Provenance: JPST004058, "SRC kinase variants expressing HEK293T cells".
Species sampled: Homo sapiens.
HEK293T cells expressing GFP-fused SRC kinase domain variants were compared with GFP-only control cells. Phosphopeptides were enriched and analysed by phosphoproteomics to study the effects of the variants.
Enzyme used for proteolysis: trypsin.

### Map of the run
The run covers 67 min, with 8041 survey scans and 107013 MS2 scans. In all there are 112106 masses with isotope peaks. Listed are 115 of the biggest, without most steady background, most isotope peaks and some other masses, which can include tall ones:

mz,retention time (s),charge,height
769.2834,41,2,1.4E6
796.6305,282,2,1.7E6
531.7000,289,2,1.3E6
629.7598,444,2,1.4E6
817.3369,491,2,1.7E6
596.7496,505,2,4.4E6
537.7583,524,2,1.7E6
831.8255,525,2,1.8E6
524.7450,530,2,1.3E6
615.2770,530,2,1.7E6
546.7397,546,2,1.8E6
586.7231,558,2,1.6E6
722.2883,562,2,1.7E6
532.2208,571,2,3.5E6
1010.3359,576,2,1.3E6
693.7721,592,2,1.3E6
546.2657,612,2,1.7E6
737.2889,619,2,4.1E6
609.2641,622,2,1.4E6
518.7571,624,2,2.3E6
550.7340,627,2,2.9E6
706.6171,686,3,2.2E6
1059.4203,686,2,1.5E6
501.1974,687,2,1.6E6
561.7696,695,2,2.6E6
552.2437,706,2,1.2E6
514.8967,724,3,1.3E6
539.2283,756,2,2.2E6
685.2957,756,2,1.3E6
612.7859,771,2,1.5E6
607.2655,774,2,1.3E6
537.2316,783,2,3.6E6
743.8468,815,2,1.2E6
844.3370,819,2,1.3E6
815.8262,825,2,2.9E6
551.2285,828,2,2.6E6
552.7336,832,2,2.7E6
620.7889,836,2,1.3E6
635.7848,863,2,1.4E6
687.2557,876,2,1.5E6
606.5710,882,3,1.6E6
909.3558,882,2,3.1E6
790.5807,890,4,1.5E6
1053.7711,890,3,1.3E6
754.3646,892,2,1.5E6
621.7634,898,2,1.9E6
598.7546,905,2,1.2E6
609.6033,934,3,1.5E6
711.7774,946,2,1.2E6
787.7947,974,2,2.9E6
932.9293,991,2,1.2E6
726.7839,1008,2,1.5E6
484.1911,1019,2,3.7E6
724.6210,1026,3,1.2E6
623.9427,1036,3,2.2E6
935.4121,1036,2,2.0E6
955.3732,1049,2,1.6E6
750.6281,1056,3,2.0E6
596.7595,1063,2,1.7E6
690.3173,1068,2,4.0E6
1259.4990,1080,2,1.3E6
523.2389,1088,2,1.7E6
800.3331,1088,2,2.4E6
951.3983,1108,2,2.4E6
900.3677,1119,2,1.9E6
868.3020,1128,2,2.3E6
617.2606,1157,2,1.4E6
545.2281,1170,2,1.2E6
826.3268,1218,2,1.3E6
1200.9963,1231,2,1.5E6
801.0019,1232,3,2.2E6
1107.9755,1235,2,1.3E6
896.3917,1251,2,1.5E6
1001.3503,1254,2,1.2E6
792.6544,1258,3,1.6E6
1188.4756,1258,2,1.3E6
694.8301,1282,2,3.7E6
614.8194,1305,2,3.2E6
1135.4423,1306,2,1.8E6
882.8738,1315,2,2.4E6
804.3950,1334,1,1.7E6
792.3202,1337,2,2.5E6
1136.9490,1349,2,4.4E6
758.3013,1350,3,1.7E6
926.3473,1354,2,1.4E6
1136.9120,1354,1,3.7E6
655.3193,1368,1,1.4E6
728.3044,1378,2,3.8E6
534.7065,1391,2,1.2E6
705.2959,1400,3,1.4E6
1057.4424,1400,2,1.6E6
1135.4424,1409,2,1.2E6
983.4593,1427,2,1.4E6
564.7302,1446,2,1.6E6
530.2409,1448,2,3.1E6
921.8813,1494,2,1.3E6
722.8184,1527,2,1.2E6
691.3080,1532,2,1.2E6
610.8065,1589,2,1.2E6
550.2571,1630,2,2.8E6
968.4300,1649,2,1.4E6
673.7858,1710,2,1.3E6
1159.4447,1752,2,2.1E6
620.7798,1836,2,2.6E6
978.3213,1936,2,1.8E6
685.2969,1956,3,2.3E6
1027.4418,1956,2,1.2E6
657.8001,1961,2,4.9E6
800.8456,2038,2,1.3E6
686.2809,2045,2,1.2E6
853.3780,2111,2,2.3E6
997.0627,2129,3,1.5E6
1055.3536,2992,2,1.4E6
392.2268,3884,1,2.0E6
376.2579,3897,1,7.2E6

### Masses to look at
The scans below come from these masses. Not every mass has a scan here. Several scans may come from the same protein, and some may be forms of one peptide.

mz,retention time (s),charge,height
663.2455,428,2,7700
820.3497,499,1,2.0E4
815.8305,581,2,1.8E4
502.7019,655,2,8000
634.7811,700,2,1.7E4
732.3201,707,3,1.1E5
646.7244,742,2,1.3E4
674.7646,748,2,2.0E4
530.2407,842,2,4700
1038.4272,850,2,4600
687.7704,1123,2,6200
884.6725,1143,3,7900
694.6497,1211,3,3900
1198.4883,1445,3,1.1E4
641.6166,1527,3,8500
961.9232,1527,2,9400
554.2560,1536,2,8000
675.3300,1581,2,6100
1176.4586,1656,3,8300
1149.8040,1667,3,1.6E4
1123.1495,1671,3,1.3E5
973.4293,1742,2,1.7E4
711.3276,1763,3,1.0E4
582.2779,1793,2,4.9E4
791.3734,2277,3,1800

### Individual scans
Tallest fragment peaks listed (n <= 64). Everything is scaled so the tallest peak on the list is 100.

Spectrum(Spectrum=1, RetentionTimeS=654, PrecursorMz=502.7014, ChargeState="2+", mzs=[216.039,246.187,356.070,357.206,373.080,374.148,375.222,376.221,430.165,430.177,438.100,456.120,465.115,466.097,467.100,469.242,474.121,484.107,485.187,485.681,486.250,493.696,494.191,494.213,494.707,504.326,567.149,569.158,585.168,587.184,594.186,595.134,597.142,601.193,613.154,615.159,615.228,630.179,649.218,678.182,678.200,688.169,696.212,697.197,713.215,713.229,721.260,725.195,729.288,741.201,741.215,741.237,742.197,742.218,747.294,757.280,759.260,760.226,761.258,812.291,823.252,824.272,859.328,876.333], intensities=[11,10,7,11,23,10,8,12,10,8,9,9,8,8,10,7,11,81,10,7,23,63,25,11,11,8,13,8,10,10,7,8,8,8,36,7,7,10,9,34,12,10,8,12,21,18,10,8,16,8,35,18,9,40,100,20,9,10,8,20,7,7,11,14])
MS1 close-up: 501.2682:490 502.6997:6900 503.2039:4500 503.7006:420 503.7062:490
Assigned peaks: 375.22 = y3, 747.29 = y5, 374.15 = y5++, 876.33 = y6, 630.18 = b4, 486.25 = y4-H2O, 729.29 = y5-H2O, 484.11 = b3-NH3, 613.15 = b4-NH3, 741.22 = b5-H2O, 742.20 = b5-NH3, 493.70 = precursor-H2O++, 494.19 = precursor-NH3++, 373.08 = internal EY(ph), 216.04 = immonium Y(ph)
Candidate peptides:
1. QEY(ph)EEVK, 0.80

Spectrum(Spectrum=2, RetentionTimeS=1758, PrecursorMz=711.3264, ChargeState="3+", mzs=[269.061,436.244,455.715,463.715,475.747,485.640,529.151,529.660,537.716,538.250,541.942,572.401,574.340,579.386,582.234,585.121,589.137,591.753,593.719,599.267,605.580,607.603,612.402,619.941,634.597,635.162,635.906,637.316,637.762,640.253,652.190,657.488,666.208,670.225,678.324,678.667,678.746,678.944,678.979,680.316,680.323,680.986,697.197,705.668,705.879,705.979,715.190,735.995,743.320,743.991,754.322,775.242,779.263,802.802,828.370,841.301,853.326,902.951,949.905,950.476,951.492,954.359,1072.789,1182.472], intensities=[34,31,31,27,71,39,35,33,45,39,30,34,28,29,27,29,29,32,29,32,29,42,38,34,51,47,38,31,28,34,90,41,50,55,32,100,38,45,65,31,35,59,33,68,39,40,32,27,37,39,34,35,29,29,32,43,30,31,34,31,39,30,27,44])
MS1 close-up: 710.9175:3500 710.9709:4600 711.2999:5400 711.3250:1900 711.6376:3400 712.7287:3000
Assigned peaks: 1182.47 = y10, 591.75 = y10++, 950.48 = b8, 475.75 = b8++, 678.67 = precursor-H3PO4+++
Candidate peptides:
1. RNDNSILHPLGTC(cam)S(ph)PQDK, 0.55
2. RNDNSILHPLGT(ph)C(cam)SPQDK, 0.05
Too few site-determining ions to place the modification firmly.

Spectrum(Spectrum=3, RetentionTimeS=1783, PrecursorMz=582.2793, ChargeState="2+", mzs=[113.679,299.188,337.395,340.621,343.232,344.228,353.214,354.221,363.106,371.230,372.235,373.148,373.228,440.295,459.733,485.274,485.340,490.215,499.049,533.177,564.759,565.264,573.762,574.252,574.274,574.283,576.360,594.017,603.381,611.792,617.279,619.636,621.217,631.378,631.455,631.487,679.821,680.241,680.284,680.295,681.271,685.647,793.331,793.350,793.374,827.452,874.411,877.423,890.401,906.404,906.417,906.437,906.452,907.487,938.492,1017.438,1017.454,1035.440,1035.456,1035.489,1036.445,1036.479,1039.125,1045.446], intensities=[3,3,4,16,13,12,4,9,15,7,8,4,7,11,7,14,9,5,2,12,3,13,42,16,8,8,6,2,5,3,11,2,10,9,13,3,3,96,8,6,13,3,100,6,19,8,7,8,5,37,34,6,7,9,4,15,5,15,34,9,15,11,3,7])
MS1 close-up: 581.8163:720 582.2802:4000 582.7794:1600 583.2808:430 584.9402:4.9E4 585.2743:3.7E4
Assigned peaks: 533.18 = y3, 680.24 = y4, 340.62 = y4++, 793.33 = y5, 906.42 = y6, 1035.46 = y7, 371.23 = b3, 631.38 = b5, 874.41 = b6, 1017.44 = y7-H2O, 353.21 = b3-H2O, 343.23 = a3, 573.76 = precursor-NH3++
Candidate peptides:
1. KEILFY(ph)DR, 0.99

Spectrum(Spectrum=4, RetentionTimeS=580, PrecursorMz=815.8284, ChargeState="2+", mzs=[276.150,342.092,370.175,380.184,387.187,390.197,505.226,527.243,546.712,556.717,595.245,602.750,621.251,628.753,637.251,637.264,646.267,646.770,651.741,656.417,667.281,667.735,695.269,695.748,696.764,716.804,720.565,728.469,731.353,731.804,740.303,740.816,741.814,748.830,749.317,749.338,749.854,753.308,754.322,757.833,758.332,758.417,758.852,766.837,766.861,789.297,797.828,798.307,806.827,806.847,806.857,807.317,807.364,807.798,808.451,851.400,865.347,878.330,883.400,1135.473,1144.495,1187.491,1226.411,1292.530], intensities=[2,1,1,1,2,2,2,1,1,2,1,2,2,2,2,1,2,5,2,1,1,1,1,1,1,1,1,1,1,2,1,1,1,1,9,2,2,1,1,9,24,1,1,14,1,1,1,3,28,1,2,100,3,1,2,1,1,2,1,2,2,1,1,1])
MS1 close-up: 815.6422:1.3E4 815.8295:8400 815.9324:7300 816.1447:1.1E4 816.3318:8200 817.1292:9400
Assigned peaks: 276.15 = y2, 390.20 = y3, 505.23 = y4, 878.33 = y7, 1135.47 = y9, 651.74 = y10++, 695.27 = y11++, 753.31 = b6, 602.75 = y10-H3PO4++, 646.27 = y11-H3PO4++, 527.24 = b5-H3PO4, 865.35 = b7-NH3, 766.84 = precursor-H3PO4++, 806.83 = precursor-H2O++, 807.32 = precursor-NH3++, 387.19 = internal EKE
Candidate peptides:
1. QISS(ph)EKEEDDNEK, 0.98

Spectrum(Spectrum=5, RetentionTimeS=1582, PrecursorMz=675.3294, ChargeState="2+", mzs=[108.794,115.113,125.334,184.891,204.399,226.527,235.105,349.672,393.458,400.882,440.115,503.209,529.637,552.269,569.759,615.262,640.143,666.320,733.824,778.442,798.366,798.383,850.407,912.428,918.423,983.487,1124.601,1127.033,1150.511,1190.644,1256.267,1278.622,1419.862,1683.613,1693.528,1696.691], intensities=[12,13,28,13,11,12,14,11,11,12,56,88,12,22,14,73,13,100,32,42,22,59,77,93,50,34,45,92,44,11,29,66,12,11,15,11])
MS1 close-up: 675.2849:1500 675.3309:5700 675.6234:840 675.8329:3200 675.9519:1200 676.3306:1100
Assigned peaks: 552.27 = y5, 778.44 = y7, 1150.51 = y9, 1278.62 = y10, 798.38 = b6, 912.43 = b7, 666.32 = precursor-H2O++
Candidate peptides:
1. AKY(ph)ELLNAGYK, 0.99

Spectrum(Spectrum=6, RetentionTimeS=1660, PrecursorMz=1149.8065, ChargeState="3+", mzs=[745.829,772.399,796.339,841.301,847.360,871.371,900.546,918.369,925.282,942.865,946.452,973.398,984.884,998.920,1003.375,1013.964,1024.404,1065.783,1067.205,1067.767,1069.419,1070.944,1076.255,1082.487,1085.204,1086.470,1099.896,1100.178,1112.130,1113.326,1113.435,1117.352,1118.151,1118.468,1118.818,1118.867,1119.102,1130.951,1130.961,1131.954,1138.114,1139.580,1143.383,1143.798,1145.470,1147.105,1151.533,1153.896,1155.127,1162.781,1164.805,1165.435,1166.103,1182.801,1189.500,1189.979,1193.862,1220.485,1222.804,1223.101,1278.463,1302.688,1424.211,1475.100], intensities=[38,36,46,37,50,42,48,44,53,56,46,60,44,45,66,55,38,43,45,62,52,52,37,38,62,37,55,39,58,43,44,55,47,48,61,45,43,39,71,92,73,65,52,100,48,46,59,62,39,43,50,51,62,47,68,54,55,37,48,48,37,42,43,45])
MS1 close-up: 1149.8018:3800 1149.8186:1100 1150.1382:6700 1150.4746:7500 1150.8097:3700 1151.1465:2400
Assigned peaks: no ion series assigned
Candidate peptides: not identified

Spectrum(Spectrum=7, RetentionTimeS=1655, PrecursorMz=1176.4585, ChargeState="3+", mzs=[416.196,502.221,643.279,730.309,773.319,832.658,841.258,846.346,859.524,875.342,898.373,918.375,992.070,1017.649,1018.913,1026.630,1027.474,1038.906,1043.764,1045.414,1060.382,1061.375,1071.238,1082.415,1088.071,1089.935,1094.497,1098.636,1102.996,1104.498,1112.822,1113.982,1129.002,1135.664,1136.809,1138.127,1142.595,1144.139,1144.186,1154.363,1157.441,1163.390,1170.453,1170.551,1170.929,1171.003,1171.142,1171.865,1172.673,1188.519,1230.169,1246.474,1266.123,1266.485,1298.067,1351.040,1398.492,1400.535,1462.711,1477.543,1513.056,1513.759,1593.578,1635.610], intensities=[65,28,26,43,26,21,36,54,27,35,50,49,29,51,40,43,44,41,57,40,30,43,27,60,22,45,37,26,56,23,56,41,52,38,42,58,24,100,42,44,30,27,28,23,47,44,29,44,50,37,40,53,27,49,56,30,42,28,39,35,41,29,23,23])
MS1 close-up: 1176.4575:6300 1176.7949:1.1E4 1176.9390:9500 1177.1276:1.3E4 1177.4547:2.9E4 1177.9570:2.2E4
Assigned peaks: 1477.54 = y13, 1038.91 = y19++, 1170.93 = y21++, 502.22 = b4, 730.31 = b6, 1635.61 = b14, 1089.94 = b19++, 1170.45 = precursor-H2O+++
Candidate peptides:
1. REESPMDVDQPS(ph)PSAQDTQSIAS(ph)DGT(ph)PQGEK, 0.15
2. REESPMDVDQPS(ph)PSAQDTQS(ph)IASDGT(ph)PQGEK, 0.10
3. REESPMDVDQPS(ph)PSAQDTQS(ph)IAS(ph)DGTPQGEK, 0.10
Too few site-determining ions to place the modification firmly.

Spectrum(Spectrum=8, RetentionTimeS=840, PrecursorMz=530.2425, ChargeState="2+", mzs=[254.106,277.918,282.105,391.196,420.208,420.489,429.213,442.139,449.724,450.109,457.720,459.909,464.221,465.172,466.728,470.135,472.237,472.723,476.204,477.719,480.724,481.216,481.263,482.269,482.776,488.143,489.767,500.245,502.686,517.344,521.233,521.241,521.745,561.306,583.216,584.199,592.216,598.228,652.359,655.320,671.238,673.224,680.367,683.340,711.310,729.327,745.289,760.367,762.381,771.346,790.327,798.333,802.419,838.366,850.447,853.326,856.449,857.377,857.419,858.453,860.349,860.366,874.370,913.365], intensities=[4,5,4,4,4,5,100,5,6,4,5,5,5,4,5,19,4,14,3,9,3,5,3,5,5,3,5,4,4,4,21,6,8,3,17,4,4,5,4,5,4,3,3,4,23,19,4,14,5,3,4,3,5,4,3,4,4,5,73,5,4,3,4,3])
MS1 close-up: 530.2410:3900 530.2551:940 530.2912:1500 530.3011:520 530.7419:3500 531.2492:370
Assigned peaks: 517.34 = y4, 760.37 = y5, 857.42 = y6, 429.21 = y6++, 472.72 = y7++, 913.37 = b7, 420.21 = y6-H2O++, 464.22 = y7-NH3++, 282.11 = b3-H2O, 521.23 = precursor-H2O++, 470.14 = internal PY(ph)E, 583.22 = internal PY(ph)EL, 711.31 = internal PY(ph)ELK
Candidate peptides:
1. DSPY(ph)ELKK, 0.98

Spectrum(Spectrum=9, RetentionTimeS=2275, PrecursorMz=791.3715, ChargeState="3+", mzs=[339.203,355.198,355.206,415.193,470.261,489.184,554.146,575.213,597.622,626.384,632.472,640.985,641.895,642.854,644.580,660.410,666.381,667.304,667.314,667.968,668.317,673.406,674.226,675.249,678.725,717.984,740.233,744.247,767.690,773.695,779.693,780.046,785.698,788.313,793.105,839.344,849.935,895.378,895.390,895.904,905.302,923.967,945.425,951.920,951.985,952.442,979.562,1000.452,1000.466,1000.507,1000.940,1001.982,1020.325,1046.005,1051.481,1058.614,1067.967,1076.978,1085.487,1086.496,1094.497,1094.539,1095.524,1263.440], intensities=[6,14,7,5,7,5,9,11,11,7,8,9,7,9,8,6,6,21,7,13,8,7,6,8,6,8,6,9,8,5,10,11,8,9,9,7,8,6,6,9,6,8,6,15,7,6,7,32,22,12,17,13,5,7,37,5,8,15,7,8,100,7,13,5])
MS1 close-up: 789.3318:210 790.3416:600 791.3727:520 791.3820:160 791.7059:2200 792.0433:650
Assigned peaks: 489.18 = y3, 675.25 = y5, 905.30 = y7, 1020.33 = y8, 1263.44 = y10, 788.31 = y13++, 895.39 = y15++, 951.92 = y16++, 1000.45 = y17++, 1094.50 = y19++, 767.69 = y20+++, 470.26 = b5, 1085.49 = y19-H2O++, 355.20 = b4-H2O, 979.56 = b10-NH3, 785.70 = precursor-NH3+++
Candidate peptides:
1. AISTPIITAQLDKDDDADY(ph)AR, 0.99

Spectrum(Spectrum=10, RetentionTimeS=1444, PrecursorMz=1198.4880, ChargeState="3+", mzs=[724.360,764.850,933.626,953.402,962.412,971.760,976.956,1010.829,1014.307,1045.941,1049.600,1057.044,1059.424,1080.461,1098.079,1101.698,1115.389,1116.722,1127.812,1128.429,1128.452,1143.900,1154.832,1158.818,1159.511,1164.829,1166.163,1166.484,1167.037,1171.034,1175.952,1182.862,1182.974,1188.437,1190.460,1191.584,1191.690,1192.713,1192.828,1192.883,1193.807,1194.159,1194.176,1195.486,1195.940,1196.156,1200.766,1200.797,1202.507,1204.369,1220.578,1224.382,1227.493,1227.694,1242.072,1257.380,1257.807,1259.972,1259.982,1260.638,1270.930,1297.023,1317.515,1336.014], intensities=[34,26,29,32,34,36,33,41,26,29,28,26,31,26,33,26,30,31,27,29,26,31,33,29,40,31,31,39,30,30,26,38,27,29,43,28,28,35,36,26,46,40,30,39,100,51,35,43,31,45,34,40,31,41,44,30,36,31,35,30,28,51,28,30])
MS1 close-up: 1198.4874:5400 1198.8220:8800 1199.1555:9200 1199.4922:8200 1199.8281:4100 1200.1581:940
Assigned peaks: 1059.42 = y17++, 1192.83 = precursor-NH3+++
Candidate peptides:
1. KGNENQDESQTSASSC(cam)DETEIQIS(ph)NQEEAER, 0.15
2. KGNENQDES(ph)QTSASSC(cam)DETEIQISNQEEAER, 0.10
3. KGNENQDESQTSASSC(cam)DET(ph)EIQISNQEEAER, 0.10
4. SRSGSSSS(ph)GSSSSNSRTSSTSSTVSSSSYSSSSGSSR, 0.10

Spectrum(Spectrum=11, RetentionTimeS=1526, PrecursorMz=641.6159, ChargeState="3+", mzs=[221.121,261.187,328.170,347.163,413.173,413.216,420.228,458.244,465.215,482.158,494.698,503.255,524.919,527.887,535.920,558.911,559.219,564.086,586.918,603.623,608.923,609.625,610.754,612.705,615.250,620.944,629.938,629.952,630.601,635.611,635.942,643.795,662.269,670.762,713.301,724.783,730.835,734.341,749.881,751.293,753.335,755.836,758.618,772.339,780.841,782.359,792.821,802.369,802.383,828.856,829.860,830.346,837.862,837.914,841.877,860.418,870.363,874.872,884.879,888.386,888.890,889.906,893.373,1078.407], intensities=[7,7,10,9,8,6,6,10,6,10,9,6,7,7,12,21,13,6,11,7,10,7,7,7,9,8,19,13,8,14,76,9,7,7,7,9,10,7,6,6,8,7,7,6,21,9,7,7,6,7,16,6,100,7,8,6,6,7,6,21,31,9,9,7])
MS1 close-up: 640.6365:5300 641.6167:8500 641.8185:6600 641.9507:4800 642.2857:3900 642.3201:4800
Assigned peaks: 420.23 = y3, 494.70 = y7++, 559.22 = y8++, 780.84 = y12++, 837.86 = y13++, 558.91 = y13+++, 888.39 = y14++, 828.86 = y13-H2O++, 635.61 = precursor-H2O+++, 635.94 = precursor-NH3+++, 888.89 = y14++ isotope
Candidate peptides:
1. FTNTQITEHY(ph)STC(cam)IK, 0.85

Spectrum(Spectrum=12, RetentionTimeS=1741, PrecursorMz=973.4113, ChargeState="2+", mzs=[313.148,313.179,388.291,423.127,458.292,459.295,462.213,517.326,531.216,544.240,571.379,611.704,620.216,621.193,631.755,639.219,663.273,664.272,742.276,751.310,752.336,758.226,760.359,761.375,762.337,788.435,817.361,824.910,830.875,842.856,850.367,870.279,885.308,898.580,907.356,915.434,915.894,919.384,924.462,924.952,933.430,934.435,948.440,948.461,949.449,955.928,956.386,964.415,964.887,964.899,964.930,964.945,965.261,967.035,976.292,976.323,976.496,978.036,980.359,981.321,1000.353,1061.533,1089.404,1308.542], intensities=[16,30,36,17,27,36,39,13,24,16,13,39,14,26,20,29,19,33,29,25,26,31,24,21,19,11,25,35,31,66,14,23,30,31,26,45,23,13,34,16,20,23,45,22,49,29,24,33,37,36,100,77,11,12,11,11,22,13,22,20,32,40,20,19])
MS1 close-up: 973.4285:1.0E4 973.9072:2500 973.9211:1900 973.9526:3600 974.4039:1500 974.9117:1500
Assigned peaks: 388.29 = y3, 517.33 = y4, 760.36 = y5, 948.44 = y7, 1061.53 = y8, 762.34 = y12++, 915.89 = y14++, 423.13 = b3, 620.22 = b5-H2O, 621.19 = b5-NH3, 980.36 = b8-H2O, 981.32 = b8-NH3, 964.42 = precursor-H2O++, 964.90 = precursor-NH3++, 949.45 = y7 isotope
Candidate peptides:
1. DFC(cam)SQSC(cam)LSTY(ph)ELKK, 0.85
2. DFC(cam)SQSC(cam)LST(ph)YELKK, 0.10
Too few site-determining ions to place the modification firmly.

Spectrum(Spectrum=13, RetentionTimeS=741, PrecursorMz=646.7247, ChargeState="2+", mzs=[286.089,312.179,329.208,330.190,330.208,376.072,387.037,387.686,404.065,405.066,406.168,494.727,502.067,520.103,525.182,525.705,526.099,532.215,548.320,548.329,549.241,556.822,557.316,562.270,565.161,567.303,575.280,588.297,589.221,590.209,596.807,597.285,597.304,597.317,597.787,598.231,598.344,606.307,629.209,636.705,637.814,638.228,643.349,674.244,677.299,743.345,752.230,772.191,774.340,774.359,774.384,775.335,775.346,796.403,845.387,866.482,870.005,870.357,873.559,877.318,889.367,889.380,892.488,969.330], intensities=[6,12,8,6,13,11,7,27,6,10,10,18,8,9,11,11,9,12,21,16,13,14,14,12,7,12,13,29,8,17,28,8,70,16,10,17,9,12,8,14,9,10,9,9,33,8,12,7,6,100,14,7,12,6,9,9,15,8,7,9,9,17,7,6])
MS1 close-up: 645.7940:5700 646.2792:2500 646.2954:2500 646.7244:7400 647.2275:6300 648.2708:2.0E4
Assigned peaks: 312.18 = y2, 562.27 = y4, 677.30 = y5, 774.36 = y6, 387.69 = y6++, 889.38 = y7, 404.07 = b2, 376.07 = a2
Candidate peptides:
1. Y(ph)C(cam)DPDSYHR, 0.99

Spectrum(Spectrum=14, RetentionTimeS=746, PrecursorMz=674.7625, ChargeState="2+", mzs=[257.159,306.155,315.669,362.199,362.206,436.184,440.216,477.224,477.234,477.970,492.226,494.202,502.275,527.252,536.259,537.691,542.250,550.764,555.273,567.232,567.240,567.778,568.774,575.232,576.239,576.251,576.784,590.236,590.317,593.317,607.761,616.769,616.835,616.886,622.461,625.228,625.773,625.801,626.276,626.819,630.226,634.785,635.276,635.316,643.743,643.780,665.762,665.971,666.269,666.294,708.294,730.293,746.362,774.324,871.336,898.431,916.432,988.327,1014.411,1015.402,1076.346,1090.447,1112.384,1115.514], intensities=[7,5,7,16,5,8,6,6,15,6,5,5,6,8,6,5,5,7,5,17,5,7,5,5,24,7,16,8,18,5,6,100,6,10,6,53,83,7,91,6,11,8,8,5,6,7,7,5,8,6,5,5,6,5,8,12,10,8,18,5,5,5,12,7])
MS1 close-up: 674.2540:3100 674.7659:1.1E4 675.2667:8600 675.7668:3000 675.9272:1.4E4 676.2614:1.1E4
Assigned peaks: 362.21 = y3, 477.23 = y4, 590.32 = y5, 1112.38 = y9, 625.23 = y10++, 537.69 = b9++, 746.36 = y7-H3PO4, 1014.41 = y9-H3PO4, 576.24 = y10-H3PO4++, 306.16 = b3-H3PO4, 774.32 = b7-H3PO4, 625.77 = precursor-H3PO4++, 665.76 = precursor-H2O++, 626.28 = precursor-H3PO4++ isotope, 666.27 = precursor-H2O++ isotope
Candidate peptides:
1. VHS(ph)TSS(ph)LDSQK, 0.35
2. VHS(ph)TS(ph)SLDSQK, 0.30
3. VHS(ph)T(ph)SSLDSQK, 0.15
4. VHST(ph)SS(ph)LDSQK, 0.05
Too few site-determining ions to place the modification firmly.

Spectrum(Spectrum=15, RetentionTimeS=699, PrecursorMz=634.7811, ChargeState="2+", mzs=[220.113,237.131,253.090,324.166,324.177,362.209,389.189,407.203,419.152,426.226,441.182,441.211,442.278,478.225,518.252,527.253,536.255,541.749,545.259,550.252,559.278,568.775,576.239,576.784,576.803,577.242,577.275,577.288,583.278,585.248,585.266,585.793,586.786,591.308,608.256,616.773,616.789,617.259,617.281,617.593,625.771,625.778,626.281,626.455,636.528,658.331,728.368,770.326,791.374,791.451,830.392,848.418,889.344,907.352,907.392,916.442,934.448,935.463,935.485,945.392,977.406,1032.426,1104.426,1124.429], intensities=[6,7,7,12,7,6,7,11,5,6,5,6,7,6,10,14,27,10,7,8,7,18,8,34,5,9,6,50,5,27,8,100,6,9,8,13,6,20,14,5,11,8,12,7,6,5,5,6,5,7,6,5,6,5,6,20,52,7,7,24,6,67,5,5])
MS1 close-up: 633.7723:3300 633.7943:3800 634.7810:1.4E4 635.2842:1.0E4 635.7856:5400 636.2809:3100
Assigned peaks: 362.21 = y3, 945.39 = y8, 1032.43 = y9, 585.25 = y10++, 237.13 = b2, 324.17 = b3, 907.35 = b8, 934.45 = y9-H3PO4, 536.26 = y10-H3PO4++, 576.24 = y10-H2O++, 407.20 = b4-H2O, 889.34 = b8-H2O, 1104.43 = b10-H2O, 585.79 = precursor-H3PO4++, 625.77 = precursor-H2O++
Candidate peptides:
1. VHSTSS(ph)LDSQK, 0.35
2. VHSTS(ph)SLDSQK, 0.35
3. VHST(ph)SSLDSQK, 0.15
Too few site-determining ions to place the modification firmly.

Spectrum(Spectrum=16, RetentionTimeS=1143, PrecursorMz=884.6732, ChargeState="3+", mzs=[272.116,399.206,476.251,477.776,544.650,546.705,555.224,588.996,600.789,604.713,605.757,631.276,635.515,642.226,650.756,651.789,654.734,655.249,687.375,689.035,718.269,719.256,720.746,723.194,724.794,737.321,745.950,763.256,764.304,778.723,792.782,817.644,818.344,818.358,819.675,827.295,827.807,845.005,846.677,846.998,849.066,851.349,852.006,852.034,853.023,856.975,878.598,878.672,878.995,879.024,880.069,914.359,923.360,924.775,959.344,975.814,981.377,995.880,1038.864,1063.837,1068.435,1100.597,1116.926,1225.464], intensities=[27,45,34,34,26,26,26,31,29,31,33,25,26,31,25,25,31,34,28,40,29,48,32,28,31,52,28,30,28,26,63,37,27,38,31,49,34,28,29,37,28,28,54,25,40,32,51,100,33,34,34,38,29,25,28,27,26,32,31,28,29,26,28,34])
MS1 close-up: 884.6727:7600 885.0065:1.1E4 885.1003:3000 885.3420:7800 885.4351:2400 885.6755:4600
Assigned peaks: 476.25 = y4, 737.32 = y6, 981.38 = y8, 1068.44 = y9, 546.71 = b9++, 654.73 = b11++, 719.26 = b12++, 792.78 = b13++, 923.36 = b8-H3PO4, 555.22 = b10-H3PO4++, 605.76 = b11-H3PO4++, 827.30 = b14-H2O++, 827.81 = b14-NH3++, 852.01 = precursor-H3PO4+++, 878.67 = precursor-H2O+++, 879.00 = precursor-NH3+++
Candidate peptides:
1. S(ph)NNS(ph)RKSSADTEFSDEC(cam)TTAER, 0.25
2. S(ph)NNSRKS(ph)SADTEFSDEC(cam)TTAER, 0.20
3. S(ph)NNSRKSS(ph)ADTEFSDEC(cam)TTAER, 0.20
4. SNNS(ph)RKS(ph)SADTEFSDEC(cam)TTAER, 0.05
Too few site-determining ions to place the modification firmly.

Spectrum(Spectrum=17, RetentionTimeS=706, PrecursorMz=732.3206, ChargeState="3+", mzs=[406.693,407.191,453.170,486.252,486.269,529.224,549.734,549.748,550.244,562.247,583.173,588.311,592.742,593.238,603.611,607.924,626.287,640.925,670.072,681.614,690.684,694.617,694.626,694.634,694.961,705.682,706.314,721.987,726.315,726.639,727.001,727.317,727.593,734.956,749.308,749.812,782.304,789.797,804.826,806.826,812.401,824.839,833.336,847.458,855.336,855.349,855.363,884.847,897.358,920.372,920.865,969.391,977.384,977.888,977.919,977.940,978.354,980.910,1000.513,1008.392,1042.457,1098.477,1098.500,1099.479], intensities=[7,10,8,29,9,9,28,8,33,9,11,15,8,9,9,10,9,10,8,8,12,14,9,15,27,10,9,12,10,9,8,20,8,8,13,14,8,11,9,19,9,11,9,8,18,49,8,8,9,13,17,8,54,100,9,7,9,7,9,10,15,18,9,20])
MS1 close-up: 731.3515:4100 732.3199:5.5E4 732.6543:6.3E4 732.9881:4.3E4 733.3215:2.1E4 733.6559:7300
Assigned peaks: 588.31 = y5, 812.40 = y7, 592.74 = y9++, 749.31 = y12++, 806.83 = y13++, 855.35 = y14++, 977.38 = y16++, 694.63 = y17+++, 486.25 = b4, 406.69 = b7++, 562.25 = b10-NH3++, 726.32 = precursor-H2O+++, 726.64 = precursor-NH3+++, 749.81 = y12++ isotope, 977.89 = y16++ isotope
Candidate peptides:
1. IKDEPDNAQEY(ph)SHGQQQK, 0.90

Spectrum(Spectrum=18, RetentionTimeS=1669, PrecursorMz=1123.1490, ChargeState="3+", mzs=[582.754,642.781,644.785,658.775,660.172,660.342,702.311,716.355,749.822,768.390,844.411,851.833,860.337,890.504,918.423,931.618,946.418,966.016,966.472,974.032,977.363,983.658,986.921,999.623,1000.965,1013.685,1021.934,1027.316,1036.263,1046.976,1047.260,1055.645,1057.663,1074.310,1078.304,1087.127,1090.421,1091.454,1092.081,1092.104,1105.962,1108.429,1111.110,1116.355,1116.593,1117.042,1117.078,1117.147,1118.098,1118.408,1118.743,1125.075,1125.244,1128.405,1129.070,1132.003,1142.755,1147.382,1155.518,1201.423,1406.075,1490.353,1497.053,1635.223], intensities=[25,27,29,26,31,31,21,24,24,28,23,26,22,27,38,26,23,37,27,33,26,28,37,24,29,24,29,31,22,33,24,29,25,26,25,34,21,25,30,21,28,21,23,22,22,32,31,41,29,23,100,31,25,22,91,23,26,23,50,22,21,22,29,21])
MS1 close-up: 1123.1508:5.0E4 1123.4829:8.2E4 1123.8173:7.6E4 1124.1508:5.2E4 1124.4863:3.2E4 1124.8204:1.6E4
Assigned peaks: 716.36 = y7, 918.42 = y9, 642.78 = b11++, 1117.15 = precursor-H2O+++
Candidate peptides:
1. REESPMDVDQPS(ph)PSAQDTQSIASDGTPQGEK, 0.25
2. REESPMDVDQPSPSAQDTQS(ph)IASDGTPQGEK, 0.20
3. REESPMDVDQPSPS(ph)AQDTQSIASDGTPQGEK, 0.05
4. REES(ph)PMDVDQPSPSAQDTQSIASDGTPQGEK, 0.05
Too few site-determining ions to place the modification firmly.

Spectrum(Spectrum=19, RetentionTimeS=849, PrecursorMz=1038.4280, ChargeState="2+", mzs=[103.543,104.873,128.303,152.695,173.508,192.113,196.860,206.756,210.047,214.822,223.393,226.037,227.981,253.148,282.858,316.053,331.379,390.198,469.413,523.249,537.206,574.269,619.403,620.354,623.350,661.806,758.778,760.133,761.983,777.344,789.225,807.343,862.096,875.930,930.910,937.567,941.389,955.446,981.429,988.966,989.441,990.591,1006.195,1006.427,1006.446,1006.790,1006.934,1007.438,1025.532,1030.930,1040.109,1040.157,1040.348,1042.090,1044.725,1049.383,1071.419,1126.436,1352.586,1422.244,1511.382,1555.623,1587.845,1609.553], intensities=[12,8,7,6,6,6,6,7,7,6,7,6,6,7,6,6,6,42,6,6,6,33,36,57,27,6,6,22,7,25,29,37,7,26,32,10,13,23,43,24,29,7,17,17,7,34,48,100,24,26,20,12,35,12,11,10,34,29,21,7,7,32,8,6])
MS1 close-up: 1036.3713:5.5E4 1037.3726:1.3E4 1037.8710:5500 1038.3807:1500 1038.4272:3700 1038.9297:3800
Assigned peaks: 390.20 = y3, 1006.43 = y8, 574.27 = b5, 941.39 = b8, 623.35 = b6-CH4SO, 989.44 = precursor-H3PO4++
Candidate peptides:
1. VQAM(ox)QIS(ph)SEKEEDDNEK, 0.55
2. VQAM(ox)QISS(ph)EKEEDDNEK, 0.30
Too few site-determining ions to place the modification firmly.

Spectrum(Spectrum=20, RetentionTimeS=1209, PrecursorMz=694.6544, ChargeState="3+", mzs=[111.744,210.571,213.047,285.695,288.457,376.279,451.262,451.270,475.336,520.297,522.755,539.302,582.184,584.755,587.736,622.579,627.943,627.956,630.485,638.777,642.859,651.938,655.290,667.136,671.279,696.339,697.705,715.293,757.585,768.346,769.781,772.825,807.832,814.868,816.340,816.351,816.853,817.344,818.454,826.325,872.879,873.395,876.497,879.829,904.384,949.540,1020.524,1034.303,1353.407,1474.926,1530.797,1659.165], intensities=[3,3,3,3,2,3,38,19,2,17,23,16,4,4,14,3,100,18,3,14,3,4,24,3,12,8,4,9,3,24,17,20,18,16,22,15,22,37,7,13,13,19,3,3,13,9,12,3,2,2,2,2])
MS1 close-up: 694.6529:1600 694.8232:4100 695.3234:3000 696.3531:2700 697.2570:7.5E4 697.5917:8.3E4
Assigned peaks: 817.34 = y5, 904.38 = y6, 772.83 = y12++, 816.34 = y13++, 872.88 = y14++, 627.96 = y15+++, 451.27 = b4, 1020.52 = b9, 715.29 = y11-H2O++, 807.83 = y13-NH3++, 520.30 = b5-H2O
Candidate peptides:
1. SLHLSPQEQSASY(ph)QDRR, 0.85

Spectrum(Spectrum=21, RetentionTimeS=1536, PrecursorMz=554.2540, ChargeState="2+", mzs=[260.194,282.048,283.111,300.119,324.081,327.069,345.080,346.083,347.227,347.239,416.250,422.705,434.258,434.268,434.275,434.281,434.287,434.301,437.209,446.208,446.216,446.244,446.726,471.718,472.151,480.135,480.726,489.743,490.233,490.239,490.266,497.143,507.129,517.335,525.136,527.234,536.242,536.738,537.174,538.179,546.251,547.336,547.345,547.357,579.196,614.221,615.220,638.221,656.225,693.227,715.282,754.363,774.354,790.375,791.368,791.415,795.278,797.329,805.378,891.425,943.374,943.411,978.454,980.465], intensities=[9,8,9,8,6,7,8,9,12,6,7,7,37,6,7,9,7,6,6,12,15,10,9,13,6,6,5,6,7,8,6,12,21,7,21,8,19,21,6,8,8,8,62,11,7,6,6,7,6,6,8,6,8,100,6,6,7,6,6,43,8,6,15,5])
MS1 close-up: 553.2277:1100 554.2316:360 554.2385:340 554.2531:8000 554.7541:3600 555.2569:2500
Assigned peaks: 260.19 = y2, 347.23 = y3, 434.26 = y4, 547.35 = y5, 790.38 = y6, 891.43 = y7, 446.22 = y7++, 978.45 = y8, 416.25 = y4-H2O, 437.21 = y7-H2O++, 480.73 = y8-H2O++, 300.12 = b3-H2O, 656.23 = b5-H2O, 943.37 = b8-H2O
Candidate peptides:
1. ESTY(ph)LSSLK, 0.99

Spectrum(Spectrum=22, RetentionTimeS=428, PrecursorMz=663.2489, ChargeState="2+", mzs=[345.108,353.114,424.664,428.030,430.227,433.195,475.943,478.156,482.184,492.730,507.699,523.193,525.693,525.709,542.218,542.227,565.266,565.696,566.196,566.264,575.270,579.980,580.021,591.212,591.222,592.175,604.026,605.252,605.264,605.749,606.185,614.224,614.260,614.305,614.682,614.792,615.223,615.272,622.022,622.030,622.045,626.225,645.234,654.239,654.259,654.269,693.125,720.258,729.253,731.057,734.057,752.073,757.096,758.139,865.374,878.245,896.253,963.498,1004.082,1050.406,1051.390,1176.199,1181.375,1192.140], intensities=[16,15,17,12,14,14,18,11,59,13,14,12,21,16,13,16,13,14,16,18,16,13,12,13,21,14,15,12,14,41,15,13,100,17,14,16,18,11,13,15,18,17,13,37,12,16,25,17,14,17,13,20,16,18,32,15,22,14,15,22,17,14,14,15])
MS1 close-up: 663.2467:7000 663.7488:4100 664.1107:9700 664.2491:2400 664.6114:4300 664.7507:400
Assigned peaks: 430.23 = y4, 654.26 = y6, 424.66 = y8++, 482.18 = y9++, 1050.41 = y10, 525.69 = y10++, 591.22 = y11++, 478.16 = b5, 729.25 = b8, 896.25 = b9, 865.37 = y9-H3PO4, 433.20 = y9-H3PO4++, 542.23 = y11-H3PO4++, 626.23 = y12-NH3++, 878.25 = b9-H2O, 614.26 = precursor-H3PO4++, 654.24 = precursor-H2O++
Candidate peptides:
1. GSMSN(deam)GHGS(ph)PGEK, 0.30

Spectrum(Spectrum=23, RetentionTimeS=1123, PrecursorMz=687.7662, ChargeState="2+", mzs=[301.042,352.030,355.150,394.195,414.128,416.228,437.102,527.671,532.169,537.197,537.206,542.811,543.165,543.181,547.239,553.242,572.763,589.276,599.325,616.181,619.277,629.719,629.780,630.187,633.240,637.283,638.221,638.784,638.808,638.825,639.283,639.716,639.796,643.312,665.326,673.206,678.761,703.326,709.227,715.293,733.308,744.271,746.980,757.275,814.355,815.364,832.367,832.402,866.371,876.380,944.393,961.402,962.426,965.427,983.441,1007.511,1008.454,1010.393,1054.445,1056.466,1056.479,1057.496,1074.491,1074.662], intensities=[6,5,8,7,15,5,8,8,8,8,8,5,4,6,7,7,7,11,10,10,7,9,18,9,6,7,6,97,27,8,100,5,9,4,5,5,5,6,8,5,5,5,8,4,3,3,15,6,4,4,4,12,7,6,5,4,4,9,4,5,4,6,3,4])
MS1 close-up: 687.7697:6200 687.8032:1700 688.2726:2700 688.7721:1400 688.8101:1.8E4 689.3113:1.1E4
Assigned peaks: 301.04 = y2, 414.13 = y3, 543.17 = y4, 757.28 = y6, 733.31 = b7, 832.37 = b8, 961.40 = b9, 1074.49 = b10, 715.29 = b7-H2O, 814.36 = b8-H2O, 944.39 = b9-NH3, 1056.48 = b10-H2O, 638.78 = precursor-H3PO4++, 678.76 = precursor-H2O++, 639.28 = precursor-H3PO4++ isotope, 815.36 = b8-H2O isotope
Candidate peptides:
1. AKSEDSDVELS(ph)D, 0.90

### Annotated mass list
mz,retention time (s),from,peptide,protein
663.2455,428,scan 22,GSMSN(deam)GHGS(ph)PGEK (only a guess),"NAB2, if the peptide is right"
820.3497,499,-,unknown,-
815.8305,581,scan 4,QISS(ph)EKEEDDNEK,CDV3
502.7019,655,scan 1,QEY(ph)EEVK (uncertain),"SMC5, if the peptide is right"
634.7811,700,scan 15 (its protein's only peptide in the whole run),VHSTSS(ph)LDSQK (site uncertain),SPG11 (rests on one peptide)
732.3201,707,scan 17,IKDEPDNAQEY(ph)SHGQQQK,ZMYM4
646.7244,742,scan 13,Y(ph)C(cam)DPDSYHR,U2AF2
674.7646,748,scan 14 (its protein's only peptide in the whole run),VHS(ph)TSS(ph)LDSQK (site uncertain),SPG11 (rests on one peptide)
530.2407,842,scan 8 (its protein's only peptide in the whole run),DSPY(ph)ELKK,IRX5 (rests on one peptide)
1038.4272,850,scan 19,VQAM(ox)QIS(ph)SEKEEDDNEK (site uncertain),CDV3
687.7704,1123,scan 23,AKSEDSDVELS(ph)D,ZMYM4
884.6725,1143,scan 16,S(ph)NNS(ph)RKSSADTEFSDEC(cam)TTAER (only a guess),"YTHDC2, if the peptide is right"
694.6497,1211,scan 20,SLHLSPQEQSASY(ph)QDRR,DSN1
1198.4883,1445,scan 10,KGNENQDESQTSASSC(cam)DETEIQIS(ph)NQEEAER (only a guess),"NUSAP1, if the peptide is right"
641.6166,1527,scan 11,FTNTQITEHY(ph)STC(cam)IK,NCAPH
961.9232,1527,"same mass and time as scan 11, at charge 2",FTNTQITEHY(ph)STC(cam)IK,NCAPH
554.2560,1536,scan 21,ESTY(ph)LSSLK,NAB2
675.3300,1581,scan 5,AKY(ph)ELLNAGYK,POLR3A
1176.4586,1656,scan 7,REESPMDVDQPS(ph)PSAQDTQSIAS(ph)DGT(ph)PQGEK (only a guess),"HUWE1, if the peptide is right"
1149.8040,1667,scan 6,unknown,-
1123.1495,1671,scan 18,REESPMDVDQPS(ph)PSAQDTQSIASDGTPQGEK (only a guess),"HUWE1, if the peptide is right"
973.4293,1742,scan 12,DFC(cam)SQSC(cam)LSTY(ph)ELKK (site uncertain),ZMYM4
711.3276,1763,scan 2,RNDNSILHPLGTC(cam)S(ph)PQDK (uncertain),"PARD3B, if the peptide is right"
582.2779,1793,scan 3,KEILFY(ph)DR,NSUN2
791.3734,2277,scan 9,AISTPIITAQLDKDDDADY(ph)AR,POLR3A

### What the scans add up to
- Scans 4 and 19: 2 peptides of Protein CDV3 homolog (CDV3, Q9UKY7). These scans cover residues 100-116 of its 258 residues.
- Scans 5 and 9: 2 peptides of DNA-directed RNA polymerase III subunit RPC1 (POLR3A, O14802). These scans cover residues 712-722 and 1079-1099 of its 1390 residues.
- Scans 12, 17 and 23: 3 peptides of Zinc finger MYM-type protein 4 (ZMYM4, Q5VZL5). These scans cover residues 272-289, 415-429 and 1537-1548 of its 1548 residues.